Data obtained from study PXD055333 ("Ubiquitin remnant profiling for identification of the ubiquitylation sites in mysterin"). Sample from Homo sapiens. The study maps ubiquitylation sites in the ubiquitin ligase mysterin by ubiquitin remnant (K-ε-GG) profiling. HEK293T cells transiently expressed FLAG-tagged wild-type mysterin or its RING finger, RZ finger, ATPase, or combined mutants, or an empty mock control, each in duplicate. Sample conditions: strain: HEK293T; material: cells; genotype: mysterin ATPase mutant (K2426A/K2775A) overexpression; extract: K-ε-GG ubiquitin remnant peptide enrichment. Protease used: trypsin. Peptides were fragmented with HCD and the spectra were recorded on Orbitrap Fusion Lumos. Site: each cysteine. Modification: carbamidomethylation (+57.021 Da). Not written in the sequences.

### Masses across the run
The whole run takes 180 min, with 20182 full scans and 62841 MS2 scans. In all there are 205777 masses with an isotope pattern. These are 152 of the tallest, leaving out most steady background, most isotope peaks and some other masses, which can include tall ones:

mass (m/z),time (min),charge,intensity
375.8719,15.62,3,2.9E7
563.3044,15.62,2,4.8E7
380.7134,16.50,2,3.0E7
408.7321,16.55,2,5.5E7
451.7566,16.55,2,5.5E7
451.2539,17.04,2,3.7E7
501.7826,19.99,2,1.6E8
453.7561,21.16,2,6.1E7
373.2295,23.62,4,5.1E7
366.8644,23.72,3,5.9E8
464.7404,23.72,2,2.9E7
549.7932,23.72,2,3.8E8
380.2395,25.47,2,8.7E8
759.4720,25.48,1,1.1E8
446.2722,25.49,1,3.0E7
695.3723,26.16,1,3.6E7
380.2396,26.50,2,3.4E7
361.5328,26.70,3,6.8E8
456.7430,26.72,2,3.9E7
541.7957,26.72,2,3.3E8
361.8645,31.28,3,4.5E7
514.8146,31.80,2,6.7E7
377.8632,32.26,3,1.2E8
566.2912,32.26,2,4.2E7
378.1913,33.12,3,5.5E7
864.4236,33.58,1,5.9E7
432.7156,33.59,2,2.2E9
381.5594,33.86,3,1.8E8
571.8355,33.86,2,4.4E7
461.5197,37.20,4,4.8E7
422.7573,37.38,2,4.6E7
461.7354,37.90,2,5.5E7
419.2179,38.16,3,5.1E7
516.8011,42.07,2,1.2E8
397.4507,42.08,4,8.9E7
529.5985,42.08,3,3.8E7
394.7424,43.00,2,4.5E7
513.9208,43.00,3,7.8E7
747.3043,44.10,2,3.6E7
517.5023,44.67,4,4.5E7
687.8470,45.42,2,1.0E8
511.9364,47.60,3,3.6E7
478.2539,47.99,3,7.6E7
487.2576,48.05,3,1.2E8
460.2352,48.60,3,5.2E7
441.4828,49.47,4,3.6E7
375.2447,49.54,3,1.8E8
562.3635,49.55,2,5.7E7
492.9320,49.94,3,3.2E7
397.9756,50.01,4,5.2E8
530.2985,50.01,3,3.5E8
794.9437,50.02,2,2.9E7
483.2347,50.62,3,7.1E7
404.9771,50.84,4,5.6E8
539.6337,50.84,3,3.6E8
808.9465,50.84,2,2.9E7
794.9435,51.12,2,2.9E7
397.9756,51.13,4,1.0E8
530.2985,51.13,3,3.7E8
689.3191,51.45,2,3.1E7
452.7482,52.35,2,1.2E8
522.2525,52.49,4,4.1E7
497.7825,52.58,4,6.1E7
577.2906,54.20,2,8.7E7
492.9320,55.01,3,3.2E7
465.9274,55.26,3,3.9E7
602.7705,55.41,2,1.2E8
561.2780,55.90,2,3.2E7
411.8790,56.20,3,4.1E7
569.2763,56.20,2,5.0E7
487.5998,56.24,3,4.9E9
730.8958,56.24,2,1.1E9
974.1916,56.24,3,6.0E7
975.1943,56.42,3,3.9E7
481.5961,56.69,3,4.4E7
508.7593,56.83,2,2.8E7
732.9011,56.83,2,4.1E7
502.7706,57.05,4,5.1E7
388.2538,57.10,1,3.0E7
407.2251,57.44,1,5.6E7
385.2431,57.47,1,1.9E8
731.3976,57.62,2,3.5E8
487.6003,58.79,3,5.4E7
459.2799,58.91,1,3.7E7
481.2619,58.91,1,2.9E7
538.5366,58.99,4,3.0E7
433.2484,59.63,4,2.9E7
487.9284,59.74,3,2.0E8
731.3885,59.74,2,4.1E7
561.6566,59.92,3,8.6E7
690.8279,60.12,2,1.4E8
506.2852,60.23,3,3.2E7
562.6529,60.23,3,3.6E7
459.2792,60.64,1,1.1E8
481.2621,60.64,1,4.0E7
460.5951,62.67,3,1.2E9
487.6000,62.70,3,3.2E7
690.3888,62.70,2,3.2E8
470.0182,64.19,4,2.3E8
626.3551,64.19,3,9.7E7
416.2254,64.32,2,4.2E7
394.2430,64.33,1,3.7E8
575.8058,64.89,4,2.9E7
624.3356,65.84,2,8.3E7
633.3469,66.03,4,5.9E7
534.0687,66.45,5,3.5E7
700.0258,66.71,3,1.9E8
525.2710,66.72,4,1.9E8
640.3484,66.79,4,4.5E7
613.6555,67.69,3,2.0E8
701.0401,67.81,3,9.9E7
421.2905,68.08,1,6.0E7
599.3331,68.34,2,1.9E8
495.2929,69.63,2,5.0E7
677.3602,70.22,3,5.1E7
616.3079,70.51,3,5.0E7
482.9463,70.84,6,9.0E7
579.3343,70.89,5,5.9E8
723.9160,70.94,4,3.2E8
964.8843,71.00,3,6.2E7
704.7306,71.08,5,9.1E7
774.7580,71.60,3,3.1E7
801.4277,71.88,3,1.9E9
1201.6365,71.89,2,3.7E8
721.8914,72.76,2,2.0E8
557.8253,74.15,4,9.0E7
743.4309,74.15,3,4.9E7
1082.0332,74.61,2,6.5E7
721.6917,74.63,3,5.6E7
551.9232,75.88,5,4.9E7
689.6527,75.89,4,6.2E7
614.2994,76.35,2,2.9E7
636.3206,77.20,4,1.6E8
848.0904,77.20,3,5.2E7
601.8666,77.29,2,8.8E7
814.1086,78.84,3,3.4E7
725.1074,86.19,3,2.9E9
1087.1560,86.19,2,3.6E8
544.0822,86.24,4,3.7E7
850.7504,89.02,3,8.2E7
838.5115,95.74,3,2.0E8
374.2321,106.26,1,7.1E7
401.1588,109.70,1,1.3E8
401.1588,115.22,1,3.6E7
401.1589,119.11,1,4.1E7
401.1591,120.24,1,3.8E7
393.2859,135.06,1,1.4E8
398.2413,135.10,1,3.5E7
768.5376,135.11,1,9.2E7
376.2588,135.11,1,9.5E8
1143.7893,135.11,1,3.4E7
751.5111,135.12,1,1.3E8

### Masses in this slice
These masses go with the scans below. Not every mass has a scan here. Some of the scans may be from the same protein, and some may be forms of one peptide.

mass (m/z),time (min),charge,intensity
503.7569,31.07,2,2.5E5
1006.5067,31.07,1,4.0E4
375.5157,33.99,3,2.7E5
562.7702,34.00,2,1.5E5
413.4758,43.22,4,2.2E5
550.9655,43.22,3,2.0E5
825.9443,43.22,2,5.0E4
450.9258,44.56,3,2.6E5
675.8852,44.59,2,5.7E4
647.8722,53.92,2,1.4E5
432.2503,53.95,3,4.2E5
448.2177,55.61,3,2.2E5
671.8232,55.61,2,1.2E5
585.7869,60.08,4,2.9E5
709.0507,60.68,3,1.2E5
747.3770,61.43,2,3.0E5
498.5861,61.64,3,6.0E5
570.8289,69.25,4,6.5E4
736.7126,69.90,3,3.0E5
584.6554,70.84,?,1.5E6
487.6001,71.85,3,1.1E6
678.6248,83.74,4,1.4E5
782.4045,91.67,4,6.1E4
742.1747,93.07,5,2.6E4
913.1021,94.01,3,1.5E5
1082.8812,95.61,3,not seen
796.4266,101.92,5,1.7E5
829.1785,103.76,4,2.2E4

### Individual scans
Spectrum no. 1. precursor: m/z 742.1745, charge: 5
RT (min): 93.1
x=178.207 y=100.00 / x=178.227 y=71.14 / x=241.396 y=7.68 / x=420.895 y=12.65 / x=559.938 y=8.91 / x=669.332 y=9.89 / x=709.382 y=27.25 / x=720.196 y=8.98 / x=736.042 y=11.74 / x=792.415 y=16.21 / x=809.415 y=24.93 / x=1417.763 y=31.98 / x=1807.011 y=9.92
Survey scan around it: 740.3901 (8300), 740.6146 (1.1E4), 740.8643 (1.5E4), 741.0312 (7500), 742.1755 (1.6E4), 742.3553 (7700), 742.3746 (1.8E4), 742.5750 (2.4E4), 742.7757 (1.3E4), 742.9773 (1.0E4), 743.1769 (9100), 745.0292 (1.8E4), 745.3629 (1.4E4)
Peak identities:
  709.382 y11(2+)
  792.415 b15(2+)
  809.415 b7
  1417.763 y11
Proposed peptides:
#1 HKSDVEIPATVTAFSFEDDTVPLSPLK(gg)YMAQR, 60%

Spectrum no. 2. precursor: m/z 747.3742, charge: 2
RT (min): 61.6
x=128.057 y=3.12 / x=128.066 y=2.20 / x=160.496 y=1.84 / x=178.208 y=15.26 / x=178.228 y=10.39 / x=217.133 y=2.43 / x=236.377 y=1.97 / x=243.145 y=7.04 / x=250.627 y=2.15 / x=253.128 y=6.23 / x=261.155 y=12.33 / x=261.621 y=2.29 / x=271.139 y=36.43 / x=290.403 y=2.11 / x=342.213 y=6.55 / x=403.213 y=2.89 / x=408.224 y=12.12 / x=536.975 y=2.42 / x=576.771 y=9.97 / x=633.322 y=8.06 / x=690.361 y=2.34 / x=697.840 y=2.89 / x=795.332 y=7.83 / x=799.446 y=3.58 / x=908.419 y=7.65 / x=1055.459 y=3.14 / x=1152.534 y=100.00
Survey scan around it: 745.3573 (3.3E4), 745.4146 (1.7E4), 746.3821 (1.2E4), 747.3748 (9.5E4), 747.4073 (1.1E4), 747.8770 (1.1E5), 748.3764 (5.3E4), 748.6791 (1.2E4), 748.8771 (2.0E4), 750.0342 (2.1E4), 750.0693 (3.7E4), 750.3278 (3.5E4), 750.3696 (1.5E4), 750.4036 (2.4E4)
Peak identities:
  342.213 b2
  403.213 y3
  576.771 y9(2+)
  697.840 y10(2+)
  795.332 y6
  908.419 y7
  1152.534 y9
Proposed peptides:
#1 VK(gg)PFICTMPMR, 99%

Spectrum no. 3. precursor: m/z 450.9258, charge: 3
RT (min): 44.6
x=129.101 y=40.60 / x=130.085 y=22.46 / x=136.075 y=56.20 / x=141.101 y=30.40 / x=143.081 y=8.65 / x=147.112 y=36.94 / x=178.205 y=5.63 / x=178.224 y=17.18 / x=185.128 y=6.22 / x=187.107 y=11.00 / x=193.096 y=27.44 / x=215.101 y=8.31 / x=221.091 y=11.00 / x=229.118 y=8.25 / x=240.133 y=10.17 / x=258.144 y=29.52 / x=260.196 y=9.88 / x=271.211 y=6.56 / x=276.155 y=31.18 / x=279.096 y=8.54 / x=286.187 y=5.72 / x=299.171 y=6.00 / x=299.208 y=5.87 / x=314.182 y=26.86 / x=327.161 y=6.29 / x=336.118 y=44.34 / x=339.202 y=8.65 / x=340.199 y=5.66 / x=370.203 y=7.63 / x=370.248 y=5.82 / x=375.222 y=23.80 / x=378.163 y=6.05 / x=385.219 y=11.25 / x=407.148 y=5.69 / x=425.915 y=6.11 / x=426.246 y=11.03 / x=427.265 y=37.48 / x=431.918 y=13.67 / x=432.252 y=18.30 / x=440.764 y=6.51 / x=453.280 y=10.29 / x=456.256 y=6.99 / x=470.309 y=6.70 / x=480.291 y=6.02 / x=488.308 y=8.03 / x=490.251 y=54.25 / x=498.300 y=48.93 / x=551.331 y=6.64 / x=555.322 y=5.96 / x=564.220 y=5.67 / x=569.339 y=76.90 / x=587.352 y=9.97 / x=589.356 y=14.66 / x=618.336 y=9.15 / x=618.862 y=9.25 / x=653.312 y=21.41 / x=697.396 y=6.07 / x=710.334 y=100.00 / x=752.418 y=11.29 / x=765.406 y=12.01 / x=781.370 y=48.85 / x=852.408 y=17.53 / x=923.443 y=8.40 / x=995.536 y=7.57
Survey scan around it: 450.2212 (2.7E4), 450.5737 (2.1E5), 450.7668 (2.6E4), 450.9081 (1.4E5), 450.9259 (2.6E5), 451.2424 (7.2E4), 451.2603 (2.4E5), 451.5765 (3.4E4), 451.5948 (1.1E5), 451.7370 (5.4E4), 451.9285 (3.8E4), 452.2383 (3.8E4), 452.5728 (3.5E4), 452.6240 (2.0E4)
Peak identities:
  129.101 y1-H2O
  130.085 y1-NH3
  136.075 imm Y
  147.112 y1
  260.196 y2
  339.202 b2-NH3
  432.252 y7-NH3(2+)
  440.764 y7(2+)
  488.308 y4
  589.356 y5
  752.418 y6
  995.536 y8
Proposed peptides:
#1 K(gg)IDKYTEVLK, 90%
#2 KIDK(gg)YTEVLK, 10%
The fragments leave the site open.

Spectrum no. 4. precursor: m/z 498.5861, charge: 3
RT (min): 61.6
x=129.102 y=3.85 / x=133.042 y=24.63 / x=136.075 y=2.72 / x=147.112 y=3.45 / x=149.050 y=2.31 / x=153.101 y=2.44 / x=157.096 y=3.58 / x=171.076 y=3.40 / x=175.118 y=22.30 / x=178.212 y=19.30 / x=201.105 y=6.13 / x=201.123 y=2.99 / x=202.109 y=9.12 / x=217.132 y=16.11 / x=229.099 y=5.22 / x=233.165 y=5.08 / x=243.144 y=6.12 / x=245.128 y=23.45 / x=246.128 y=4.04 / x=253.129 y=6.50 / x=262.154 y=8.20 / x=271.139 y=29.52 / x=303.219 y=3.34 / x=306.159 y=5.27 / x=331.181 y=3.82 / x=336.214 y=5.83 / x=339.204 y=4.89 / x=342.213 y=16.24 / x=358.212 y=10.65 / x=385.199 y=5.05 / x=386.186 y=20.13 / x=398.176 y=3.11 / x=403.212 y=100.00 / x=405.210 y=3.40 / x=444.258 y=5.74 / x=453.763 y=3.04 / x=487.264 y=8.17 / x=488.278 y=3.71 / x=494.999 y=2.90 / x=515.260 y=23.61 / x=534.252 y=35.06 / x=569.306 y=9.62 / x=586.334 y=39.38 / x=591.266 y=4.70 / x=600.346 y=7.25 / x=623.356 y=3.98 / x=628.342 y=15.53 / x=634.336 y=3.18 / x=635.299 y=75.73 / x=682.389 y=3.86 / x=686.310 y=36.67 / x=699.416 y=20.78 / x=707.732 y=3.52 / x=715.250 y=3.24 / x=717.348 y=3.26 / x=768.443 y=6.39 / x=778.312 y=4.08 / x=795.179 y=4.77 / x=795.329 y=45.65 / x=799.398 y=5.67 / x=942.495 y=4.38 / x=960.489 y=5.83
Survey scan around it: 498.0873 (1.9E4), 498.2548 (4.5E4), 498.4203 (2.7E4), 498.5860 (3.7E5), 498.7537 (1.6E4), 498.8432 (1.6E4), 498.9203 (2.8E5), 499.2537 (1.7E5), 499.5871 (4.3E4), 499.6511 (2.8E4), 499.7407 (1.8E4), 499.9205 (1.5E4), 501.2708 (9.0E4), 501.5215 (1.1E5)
Same neutral mass as scan 2, in a different charge state and at about the same time. The peaks in common include scan 2's b2, y3 and y6.
Peak identities:
  133.042 imm C(cam)
  175.118 y1
  201.105 internal MP-CO
  202.109 y3(2+)
  217.132 internal PF-CO
  229.099 internal MP
  245.128 internal PF
  306.159 y2
  342.213 b2
  358.212 internal PFI
  385.199 y3-H2O
  386.186 y3-NH3
  403.212 y3
  487.264 internal K(gg)PF
  534.252 y4
  569.306 b4-NH3
  586.334 b4
  600.346 internal K(gg)PFI
  635.299 y5
  682.389 b5-NH3
  699.416 b5
  795.329 y6
  960.489 b7
Proposed peptides:
#1 VK(gg)PFICTMPMR, 98%

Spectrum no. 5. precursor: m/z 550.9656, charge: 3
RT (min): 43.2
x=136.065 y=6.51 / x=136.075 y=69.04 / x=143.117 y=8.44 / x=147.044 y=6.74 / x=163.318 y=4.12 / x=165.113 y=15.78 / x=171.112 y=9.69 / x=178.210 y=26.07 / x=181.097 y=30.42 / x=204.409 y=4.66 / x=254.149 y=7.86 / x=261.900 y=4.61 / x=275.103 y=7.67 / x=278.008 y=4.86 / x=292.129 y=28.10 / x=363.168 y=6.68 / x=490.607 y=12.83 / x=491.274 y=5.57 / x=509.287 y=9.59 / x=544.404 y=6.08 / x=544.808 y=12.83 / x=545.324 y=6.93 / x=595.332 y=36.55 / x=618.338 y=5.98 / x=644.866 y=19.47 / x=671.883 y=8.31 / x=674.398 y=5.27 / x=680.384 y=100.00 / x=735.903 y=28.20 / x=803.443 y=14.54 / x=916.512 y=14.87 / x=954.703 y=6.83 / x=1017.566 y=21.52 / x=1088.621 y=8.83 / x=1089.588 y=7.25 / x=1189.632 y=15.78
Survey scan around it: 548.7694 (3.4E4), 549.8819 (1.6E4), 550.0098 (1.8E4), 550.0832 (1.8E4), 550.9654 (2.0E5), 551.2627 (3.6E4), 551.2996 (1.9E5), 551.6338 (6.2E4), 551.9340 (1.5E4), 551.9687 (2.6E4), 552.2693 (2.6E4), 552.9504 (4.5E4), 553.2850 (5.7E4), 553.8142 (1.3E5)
Peak identities:
  136.075 imm Y
  143.117 internal AV-CO
  171.112 internal AV
  275.103 b2-NH3
  292.129 b2
  363.168 b3
  509.287 y7(2+)
  544.808 y8(2+)
  595.332 y9(2+)
  644.866 y10(2+)
  671.883 y11-NH3(2+)
  674.398 y4
  680.384 y11(2+)
  735.903 y12-NH3(2+)
  803.443 y5
  916.512 y6
  1017.566 y7
  1088.621 y8
Proposed peptides:
#1 YQAVTATLEEK(gg)RK, 90%
#2 YQAVTATLEEKRK(gg), 10%
The fragments leave the site open.

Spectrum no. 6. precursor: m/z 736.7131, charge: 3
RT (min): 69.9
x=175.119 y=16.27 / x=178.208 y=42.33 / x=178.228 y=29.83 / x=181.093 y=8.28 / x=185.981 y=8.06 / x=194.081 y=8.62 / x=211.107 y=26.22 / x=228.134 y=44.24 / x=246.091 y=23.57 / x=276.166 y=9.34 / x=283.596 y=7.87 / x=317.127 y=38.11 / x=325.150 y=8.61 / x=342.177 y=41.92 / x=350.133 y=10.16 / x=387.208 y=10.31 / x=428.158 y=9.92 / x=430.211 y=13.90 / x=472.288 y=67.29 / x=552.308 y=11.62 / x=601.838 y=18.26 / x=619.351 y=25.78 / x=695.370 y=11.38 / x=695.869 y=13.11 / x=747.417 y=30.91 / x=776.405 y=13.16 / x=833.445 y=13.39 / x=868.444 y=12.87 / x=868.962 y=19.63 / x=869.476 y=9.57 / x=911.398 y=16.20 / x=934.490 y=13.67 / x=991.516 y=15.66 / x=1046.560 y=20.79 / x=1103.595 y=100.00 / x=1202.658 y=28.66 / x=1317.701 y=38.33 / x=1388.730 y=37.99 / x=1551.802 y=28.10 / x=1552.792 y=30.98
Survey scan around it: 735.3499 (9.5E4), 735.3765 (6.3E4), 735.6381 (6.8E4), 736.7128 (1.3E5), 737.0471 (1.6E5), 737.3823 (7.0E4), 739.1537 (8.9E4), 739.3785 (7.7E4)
Peak identities:
  175.119 y1
  211.107 b2-NH3
  228.134 b2
  246.091 internal NM
  276.166 y2
  317.127 internal NMA
  325.150 b3-NH3
  342.177 b3
  350.133 internal YAD
  430.211 internal NMAL
  472.288 y4
  552.308 y9(2+)
  601.838 y10(2+)
  619.351 y5
  747.417 y6
  776.405 y13(2+)
  868.444 y15(2+)
  1046.560 y8
  1103.595 y9
  1202.658 y10
  1317.701 y11
  1388.730 y12
  1551.802 y13
  1552.792 y13+i
Proposed peptides:
#1 VQNMALYADVGGK(gg)QFPVTR, 99%

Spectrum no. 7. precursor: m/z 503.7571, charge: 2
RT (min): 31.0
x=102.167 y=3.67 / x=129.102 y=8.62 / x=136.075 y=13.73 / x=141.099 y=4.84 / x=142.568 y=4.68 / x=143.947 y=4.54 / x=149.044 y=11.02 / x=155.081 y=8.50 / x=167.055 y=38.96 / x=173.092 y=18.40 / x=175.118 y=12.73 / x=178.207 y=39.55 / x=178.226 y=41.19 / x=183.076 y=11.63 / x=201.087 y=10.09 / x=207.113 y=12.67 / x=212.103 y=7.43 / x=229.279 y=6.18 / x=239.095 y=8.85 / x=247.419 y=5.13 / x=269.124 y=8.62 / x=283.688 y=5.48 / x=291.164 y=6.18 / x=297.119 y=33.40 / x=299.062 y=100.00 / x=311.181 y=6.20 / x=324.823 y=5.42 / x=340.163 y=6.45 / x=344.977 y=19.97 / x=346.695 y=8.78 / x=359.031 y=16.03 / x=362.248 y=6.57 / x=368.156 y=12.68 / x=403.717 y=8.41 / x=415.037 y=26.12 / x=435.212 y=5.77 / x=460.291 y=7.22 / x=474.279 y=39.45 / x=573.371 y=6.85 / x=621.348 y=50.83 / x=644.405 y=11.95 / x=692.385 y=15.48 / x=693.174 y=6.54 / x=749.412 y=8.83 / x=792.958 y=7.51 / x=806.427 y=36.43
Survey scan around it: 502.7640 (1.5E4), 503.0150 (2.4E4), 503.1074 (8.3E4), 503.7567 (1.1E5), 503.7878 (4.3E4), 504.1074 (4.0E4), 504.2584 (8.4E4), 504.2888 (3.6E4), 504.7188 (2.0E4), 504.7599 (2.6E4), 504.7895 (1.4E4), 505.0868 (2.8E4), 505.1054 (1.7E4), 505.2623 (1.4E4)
Peak identities:
  173.092 a2
  175.118 y1
  183.076 b2-H2O
  201.087 b2
  297.119 b4-H2O
  311.181 y4(2+)
  346.695 y5(2+)
  368.156 b5-H2O
  403.717 y7(2+)
  474.279 y3
  621.348 y4
  692.385 y5
  749.412 y6
  806.427 y7
Proposed peptides:
#1 EAGGAFGK(gg)R, 99%

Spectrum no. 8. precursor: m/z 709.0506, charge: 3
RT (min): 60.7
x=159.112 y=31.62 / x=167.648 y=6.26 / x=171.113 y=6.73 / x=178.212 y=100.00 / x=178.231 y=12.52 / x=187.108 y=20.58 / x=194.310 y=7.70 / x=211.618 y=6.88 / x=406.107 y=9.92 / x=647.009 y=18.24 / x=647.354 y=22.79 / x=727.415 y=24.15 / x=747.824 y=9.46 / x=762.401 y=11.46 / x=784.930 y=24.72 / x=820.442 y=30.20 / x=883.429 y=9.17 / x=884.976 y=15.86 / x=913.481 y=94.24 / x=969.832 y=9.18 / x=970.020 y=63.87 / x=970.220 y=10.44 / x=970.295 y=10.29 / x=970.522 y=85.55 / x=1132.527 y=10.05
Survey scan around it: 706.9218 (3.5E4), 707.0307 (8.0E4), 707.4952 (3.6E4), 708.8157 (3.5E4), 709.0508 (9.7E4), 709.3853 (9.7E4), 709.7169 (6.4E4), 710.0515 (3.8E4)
Peak identities:
  159.112 a2
  171.113 internal LG
  187.108 b2
  727.415 y6
  784.930 y13(2+)
  820.442 y14(2+)
  884.976 y15(2+)
  913.481 y16(2+)
  970.020 y17(2+)
  970.522 y17(2+)+i
Proposed peptides:
#1 SVLGEADQK(gg)GSLVAPDRLR, 90%

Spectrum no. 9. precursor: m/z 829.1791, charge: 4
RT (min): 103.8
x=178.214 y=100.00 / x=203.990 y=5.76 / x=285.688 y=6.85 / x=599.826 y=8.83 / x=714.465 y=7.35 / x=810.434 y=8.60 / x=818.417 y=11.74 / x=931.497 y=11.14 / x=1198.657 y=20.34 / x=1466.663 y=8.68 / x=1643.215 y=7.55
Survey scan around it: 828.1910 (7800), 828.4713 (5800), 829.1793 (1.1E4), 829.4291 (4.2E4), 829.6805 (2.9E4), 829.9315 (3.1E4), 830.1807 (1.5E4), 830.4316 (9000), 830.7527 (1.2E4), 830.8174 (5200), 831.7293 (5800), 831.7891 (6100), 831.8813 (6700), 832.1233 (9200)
Peak identities:
  599.826 y10(2+)
  818.417 y6
  931.497 y7
  1198.657 y10
Proposed peptides:
#1 FMCAQLPNPVLDSISIIDTPGILSGEK(gg)QR, 60%

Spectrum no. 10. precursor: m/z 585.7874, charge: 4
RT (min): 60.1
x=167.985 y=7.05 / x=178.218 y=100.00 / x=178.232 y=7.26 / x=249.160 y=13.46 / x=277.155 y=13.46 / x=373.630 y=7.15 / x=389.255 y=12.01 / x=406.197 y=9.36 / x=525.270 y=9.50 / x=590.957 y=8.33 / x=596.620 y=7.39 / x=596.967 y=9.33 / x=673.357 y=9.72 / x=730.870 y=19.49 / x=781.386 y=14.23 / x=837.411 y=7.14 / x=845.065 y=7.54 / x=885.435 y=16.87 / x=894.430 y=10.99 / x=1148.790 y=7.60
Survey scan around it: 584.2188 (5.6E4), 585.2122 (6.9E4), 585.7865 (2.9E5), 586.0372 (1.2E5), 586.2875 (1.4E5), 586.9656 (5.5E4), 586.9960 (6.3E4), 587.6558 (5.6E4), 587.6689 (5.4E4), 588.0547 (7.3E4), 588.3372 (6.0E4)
Peak identities:
  249.160 a2
  277.155 b2
  389.255 y2
  406.197 b3
  596.620 y14(3+)
  673.357 y10(2+)
  730.870 y11(2+)
  781.386 y12(2+)
  837.411 y13-NH3(2+)
  885.435 y14-H2O(2+)
  894.430 y14(2+)
Proposed peptides:
#1 IYEFPETDDEEENKLVK(gg)K, 80%
#2 IYEFPETDDEEENK(gg)LVKK, 5%
The fragments leave the site open.

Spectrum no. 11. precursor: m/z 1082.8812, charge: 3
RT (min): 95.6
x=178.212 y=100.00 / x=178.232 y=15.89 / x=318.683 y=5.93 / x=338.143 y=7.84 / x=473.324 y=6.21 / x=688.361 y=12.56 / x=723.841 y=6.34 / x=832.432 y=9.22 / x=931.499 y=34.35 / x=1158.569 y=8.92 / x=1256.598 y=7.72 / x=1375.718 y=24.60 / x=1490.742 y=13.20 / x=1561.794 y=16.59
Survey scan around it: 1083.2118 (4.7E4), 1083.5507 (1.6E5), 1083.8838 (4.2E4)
Peak identities:
  338.143 b3
  688.361 y10(2+)
  832.432 b8
  931.499 b9
  1158.569 y19(2+)
  1375.718 y10
  1490.742 y11
  1561.794 y12
Proposed peptides:
#1 (ac)-AHSPVAVQVPGMQNNIADPEELFTK(gg)LER, 60%

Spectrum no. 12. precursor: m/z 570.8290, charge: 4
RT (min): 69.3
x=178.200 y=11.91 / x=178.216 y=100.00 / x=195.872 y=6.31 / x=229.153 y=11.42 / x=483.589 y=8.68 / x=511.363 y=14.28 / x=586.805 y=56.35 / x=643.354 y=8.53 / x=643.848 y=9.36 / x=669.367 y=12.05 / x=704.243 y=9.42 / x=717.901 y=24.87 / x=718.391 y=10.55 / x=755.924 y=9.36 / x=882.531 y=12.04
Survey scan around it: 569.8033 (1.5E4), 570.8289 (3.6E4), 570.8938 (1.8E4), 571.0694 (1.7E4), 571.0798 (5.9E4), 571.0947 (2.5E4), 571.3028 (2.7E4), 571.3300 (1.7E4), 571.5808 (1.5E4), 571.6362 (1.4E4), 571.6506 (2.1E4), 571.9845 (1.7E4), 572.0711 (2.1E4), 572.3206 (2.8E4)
Peak identities:
  511.363 b5
  586.805 y9(2+)
  643.354 y10(2+)
  882.531 b8
Proposed peptides:
#1 KGIVLLEELLPK(gg)GSKEEQR, 35%
#2 KGIVLLEELLPKGSK(gg)EEQR, 25%
The fragments leave the site open.

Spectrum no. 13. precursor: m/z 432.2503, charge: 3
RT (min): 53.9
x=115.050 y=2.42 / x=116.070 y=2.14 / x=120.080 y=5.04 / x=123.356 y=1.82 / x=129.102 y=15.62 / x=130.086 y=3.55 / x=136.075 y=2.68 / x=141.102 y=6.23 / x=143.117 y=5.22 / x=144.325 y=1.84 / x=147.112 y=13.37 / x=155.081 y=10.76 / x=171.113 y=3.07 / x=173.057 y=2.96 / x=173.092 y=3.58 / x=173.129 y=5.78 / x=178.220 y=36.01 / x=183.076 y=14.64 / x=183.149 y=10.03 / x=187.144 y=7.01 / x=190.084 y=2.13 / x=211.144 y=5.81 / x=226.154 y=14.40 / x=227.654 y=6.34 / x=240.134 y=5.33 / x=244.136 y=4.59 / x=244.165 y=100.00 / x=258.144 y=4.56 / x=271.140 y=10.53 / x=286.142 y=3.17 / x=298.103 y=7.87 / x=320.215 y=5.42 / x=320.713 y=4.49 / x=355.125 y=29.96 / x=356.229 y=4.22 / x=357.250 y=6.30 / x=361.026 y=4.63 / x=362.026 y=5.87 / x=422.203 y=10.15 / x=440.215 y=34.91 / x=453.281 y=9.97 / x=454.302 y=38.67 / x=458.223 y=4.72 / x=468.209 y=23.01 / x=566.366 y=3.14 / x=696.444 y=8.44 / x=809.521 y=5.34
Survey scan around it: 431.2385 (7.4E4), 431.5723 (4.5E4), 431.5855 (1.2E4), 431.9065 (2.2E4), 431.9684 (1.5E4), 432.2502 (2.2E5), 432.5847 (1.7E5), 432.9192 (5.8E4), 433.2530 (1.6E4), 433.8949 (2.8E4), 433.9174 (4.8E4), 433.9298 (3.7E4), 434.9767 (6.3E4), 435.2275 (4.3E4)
Peak identities:
  129.102 y1-H2O
  130.086 y1-NH3
  143.117 internal GI-CO
  147.112 y1
  171.113 internal GI
  173.057 internal DG
  173.092 a2
  183.076 b2-H2O
  183.149 internal PL-CO
  211.144 internal PL
  226.154 y2-H2O
  227.654 y4(2+)
  244.165 y2
  286.142 internal DGI
  298.103 b3-H2O
  355.125 b4-H2O
  356.229 internal LK(gg)
  357.250 y3
  453.281 internal LK(gg)P
  454.302 y4
  468.209 b5-H2O
  566.366 internal ILK(gg)P
  696.444 y5
  809.521 y6
Proposed peptides:
#1 EADGILK(gg)PLPK, 99%

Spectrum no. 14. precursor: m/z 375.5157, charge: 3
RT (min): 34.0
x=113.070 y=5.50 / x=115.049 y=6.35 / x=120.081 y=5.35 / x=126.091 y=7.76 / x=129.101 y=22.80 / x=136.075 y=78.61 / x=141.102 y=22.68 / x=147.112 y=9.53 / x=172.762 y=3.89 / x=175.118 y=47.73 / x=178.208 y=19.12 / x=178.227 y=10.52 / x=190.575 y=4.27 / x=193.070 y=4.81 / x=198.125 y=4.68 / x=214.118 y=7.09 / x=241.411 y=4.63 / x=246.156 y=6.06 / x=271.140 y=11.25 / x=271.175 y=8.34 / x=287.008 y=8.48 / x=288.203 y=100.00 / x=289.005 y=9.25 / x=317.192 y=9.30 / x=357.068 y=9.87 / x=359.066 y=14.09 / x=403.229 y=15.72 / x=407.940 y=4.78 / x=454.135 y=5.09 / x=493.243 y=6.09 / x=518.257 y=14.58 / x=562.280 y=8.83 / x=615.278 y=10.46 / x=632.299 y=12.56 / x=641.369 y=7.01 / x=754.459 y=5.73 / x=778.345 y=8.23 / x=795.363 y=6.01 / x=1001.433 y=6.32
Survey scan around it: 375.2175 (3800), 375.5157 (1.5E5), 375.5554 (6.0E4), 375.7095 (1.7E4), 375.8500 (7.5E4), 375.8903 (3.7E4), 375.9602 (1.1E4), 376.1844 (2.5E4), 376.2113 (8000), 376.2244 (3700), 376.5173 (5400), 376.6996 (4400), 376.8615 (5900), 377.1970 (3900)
Peak identities:
  136.075 imm Y
  175.118 y1
  271.175 y2-NH3
  288.203 y2
  403.229 y3
  493.243 b3
  518.257 y4
  615.278 y5-NH3
  632.299 y5
  795.363 y6
Proposed peptides:
#1 SK(gg)YNDDIR, 99%

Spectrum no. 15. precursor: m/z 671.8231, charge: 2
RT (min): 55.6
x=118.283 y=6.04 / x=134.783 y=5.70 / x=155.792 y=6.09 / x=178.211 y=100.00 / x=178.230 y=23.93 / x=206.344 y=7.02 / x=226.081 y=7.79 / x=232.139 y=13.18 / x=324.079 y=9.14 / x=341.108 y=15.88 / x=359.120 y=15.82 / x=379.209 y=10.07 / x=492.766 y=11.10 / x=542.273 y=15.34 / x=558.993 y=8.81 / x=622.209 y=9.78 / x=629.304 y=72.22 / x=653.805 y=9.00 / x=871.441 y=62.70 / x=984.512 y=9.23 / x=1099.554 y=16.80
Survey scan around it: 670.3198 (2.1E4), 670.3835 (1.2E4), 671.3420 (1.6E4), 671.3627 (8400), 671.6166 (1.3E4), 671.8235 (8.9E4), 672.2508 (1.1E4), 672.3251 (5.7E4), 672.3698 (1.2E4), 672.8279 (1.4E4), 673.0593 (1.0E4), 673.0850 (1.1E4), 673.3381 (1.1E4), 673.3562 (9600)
Peak identities:
  226.081 b2-H2O
  232.139 y2
  341.108 b3-H2O
  359.120 b3
  379.209 y3
  492.766 y7(2+)
  542.273 y4
  629.304 y5
  871.441 y6
  1099.554 y8
Proposed peptides:
#1 ENDIK(gg)SYFGR, 99%

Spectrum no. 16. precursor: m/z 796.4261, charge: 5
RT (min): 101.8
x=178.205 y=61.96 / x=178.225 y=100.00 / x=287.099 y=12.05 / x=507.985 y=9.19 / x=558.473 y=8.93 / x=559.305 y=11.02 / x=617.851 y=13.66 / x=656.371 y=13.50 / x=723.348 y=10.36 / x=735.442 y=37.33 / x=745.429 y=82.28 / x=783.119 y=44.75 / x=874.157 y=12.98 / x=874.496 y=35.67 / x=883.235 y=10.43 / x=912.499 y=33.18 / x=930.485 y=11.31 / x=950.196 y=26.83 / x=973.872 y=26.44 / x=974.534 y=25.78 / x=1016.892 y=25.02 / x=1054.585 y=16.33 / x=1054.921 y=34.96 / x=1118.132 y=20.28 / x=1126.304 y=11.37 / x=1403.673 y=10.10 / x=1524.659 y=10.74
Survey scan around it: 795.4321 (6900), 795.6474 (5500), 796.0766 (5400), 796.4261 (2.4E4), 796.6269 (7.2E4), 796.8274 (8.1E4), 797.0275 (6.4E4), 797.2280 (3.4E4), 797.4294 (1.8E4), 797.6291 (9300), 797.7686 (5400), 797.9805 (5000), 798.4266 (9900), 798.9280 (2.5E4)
Peak identities: none
Proposed peptides: no confident match

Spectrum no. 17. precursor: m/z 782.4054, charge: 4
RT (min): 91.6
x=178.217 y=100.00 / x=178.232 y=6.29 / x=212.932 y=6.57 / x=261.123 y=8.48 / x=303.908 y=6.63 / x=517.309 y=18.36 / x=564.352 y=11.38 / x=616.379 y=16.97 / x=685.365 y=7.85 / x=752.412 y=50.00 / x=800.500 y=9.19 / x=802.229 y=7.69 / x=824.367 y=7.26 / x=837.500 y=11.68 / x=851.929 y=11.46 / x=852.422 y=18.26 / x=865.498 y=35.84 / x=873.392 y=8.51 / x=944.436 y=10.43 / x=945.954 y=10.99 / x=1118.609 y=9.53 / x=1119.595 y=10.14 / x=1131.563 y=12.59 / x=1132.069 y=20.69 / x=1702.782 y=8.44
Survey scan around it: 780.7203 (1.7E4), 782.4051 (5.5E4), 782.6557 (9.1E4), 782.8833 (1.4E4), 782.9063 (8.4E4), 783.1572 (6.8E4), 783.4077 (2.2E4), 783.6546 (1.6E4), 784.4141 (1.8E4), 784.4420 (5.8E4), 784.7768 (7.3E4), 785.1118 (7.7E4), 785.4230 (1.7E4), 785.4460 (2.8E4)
Peak identities:
  261.123 internal PY
  517.309 y4
  564.352 b5
  616.379 y5
  752.412 b7
  800.500 y7
  837.500 a8
  851.929 y16(2+)
  865.498 b8
  1118.609 y10
  1131.563 y21(2+)
  1132.069 y21(2+)+i
Proposed peptides:
#1 HLLSLMGIPYLDAPSEAEASCAALVK(gg)AGK, 90%

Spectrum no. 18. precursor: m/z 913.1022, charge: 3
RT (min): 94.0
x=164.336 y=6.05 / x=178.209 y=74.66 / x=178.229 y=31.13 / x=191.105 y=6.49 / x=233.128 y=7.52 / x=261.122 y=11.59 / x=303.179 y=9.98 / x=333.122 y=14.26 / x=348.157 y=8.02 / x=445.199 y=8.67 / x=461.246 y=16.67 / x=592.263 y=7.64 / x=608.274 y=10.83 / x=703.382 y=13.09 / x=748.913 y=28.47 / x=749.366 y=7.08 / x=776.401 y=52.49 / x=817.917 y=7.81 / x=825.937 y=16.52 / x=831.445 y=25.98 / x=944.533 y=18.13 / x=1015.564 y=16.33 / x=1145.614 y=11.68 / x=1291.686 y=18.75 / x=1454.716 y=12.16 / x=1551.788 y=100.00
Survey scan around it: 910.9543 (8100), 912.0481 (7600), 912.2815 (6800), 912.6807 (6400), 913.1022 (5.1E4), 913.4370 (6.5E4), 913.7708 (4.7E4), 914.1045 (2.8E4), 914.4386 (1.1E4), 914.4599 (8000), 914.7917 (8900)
Peak identities:
  233.128 internal PY-CO
  261.122 internal PY
  303.179 y3
  333.122 b3
  348.157 internal FEA
  461.246 y5
  608.274 internal PYFEA
  703.382 y6
  776.401 y13(2+)
  825.937 y14(2+)
  831.445 y7
  944.533 y8
  1015.564 y9
  1291.686 y11
  1454.716 y12
  1551.788 y13
Proposed peptides:
#1 MSNYDTDLFVPYFEAIQK(gg)GTGAR, 99%

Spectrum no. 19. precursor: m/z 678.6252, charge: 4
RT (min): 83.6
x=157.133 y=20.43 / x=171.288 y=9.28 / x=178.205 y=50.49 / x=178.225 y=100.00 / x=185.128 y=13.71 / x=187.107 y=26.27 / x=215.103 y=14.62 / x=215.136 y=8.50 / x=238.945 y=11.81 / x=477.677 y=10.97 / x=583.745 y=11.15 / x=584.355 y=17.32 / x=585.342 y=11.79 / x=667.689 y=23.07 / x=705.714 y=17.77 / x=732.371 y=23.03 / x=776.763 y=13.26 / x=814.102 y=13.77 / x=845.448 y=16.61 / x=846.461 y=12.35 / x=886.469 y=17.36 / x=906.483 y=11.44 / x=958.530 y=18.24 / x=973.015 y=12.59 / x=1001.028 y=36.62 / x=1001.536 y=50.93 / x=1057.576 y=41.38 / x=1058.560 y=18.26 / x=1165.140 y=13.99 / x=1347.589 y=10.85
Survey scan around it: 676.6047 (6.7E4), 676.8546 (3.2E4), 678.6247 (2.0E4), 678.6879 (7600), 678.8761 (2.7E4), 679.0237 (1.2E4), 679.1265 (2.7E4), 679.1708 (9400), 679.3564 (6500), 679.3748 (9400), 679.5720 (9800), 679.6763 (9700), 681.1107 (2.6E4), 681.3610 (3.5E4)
Peak identities:
  157.133 a2
  185.128 b2
  584.355 y5
  667.689 y17(3+)
  776.763 y20(3+)
  846.461 b23(3+)
  886.469 y14(2+)
  906.483 y8
  1001.028 y17(2+)
  1001.536 y17(2+)+i
  1057.576 y18(2+)
Proposed peptides:
#1 IAAQTLLGTAK(gg)MLLHEGQHPAQLR, 90%

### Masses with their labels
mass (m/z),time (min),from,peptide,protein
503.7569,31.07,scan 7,EAGGAFGK(gg)R,ATP5IF1
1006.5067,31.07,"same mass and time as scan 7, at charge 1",EAGGAFGK(gg)R,ATP5IF1
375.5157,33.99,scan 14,SK(gg)YNDDIR,FIS1
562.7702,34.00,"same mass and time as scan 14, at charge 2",SK(gg)YNDDIR,FIS1
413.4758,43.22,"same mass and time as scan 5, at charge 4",YQAVTATLEEK(gg)RK (site uncertain),RPL13A (or a close relative)
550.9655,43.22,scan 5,YQAVTATLEEK(gg)RK (site uncertain),RPL13A (or a close relative)
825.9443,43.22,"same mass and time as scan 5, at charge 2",YQAVTATLEEK(gg)RK (site uncertain),RPL13A (or a close relative)
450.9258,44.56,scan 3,K(gg)IDKYTEVLK (site uncertain),RPL13A
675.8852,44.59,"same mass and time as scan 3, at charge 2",K(gg)IDKYTEVLK (site uncertain),RPL13A
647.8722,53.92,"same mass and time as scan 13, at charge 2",EADGILK(gg)PLPK,AARS1
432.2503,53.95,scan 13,EADGILK(gg)PLPK,AARS1
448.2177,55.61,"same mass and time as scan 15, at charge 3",ENDIK(gg)SYFGR,FEN1
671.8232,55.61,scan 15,ENDIK(gg)SYFGR,FEN1
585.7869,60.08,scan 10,IYEFPETDDEEENKLVK(gg)K (site uncertain),SEPTIN7
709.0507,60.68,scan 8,SVLGEADQK(gg)GSLVAPDRLR,AARS1
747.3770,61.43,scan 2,VK(gg)PFICTMPMR,CFAP20
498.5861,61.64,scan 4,VK(gg)PFICTMPMR,CFAP20
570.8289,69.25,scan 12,KGIVLLEELLPK(gg)GSKEEQR (only a guess),"FIS1, if the peptide is right"
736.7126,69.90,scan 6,VQNMALYADVGGK(gg)QFPVTR,SSR4
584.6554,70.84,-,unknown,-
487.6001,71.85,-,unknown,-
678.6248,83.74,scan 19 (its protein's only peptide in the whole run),IAAQTLLGTAK(gg)MLLHEGQHPAQLR,PYCR3 (rests on one peptide)
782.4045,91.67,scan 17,HLLSLMGIPYLDAPSEAEASCAALVK(gg)AGK,FEN1
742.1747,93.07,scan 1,HKSDVEIPATVTAFSFEDDTVPLSPLK(gg)YMAQR (uncertain),"ADD3, if the peptide is right"
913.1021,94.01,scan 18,MSNYDTDLFVPYFEAIQK(gg)GTGAR,AARS1
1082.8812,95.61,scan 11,(ac)-AHSPVAVQVPGMQNNIADPEELFTK(gg)LER (uncertain),"STK26, if the peptide is right"
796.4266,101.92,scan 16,unknown,-
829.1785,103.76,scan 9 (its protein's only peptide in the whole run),FMCAQLPNPVLDSISIIDTPGILSGEK(gg)QR (uncertain),"EHD1, if the peptide is right (rests on one peptide)"

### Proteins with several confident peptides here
- Scans 3 and 5: 2 peptides of Large ribosomal subunit protein uL13 (RPL13A, P40429). These scans cover residues 149-161 and 188-197 of its 203 residues. 1 of the peptides could also come from a close relative.
- Scans 8, 13 and 18: 3 peptides of Alanine--tRNA ligase, cytoplasmic (AARS1, P49588). These scans cover residues 225-235, 255-277 and 617-635 of its 968 residues.
- Scans 15 and 17: 2 peptides of Flap endonuclease 1 (FEN1, P39748). These scans cover residues 20-29 and 143-171 of its 380 residues.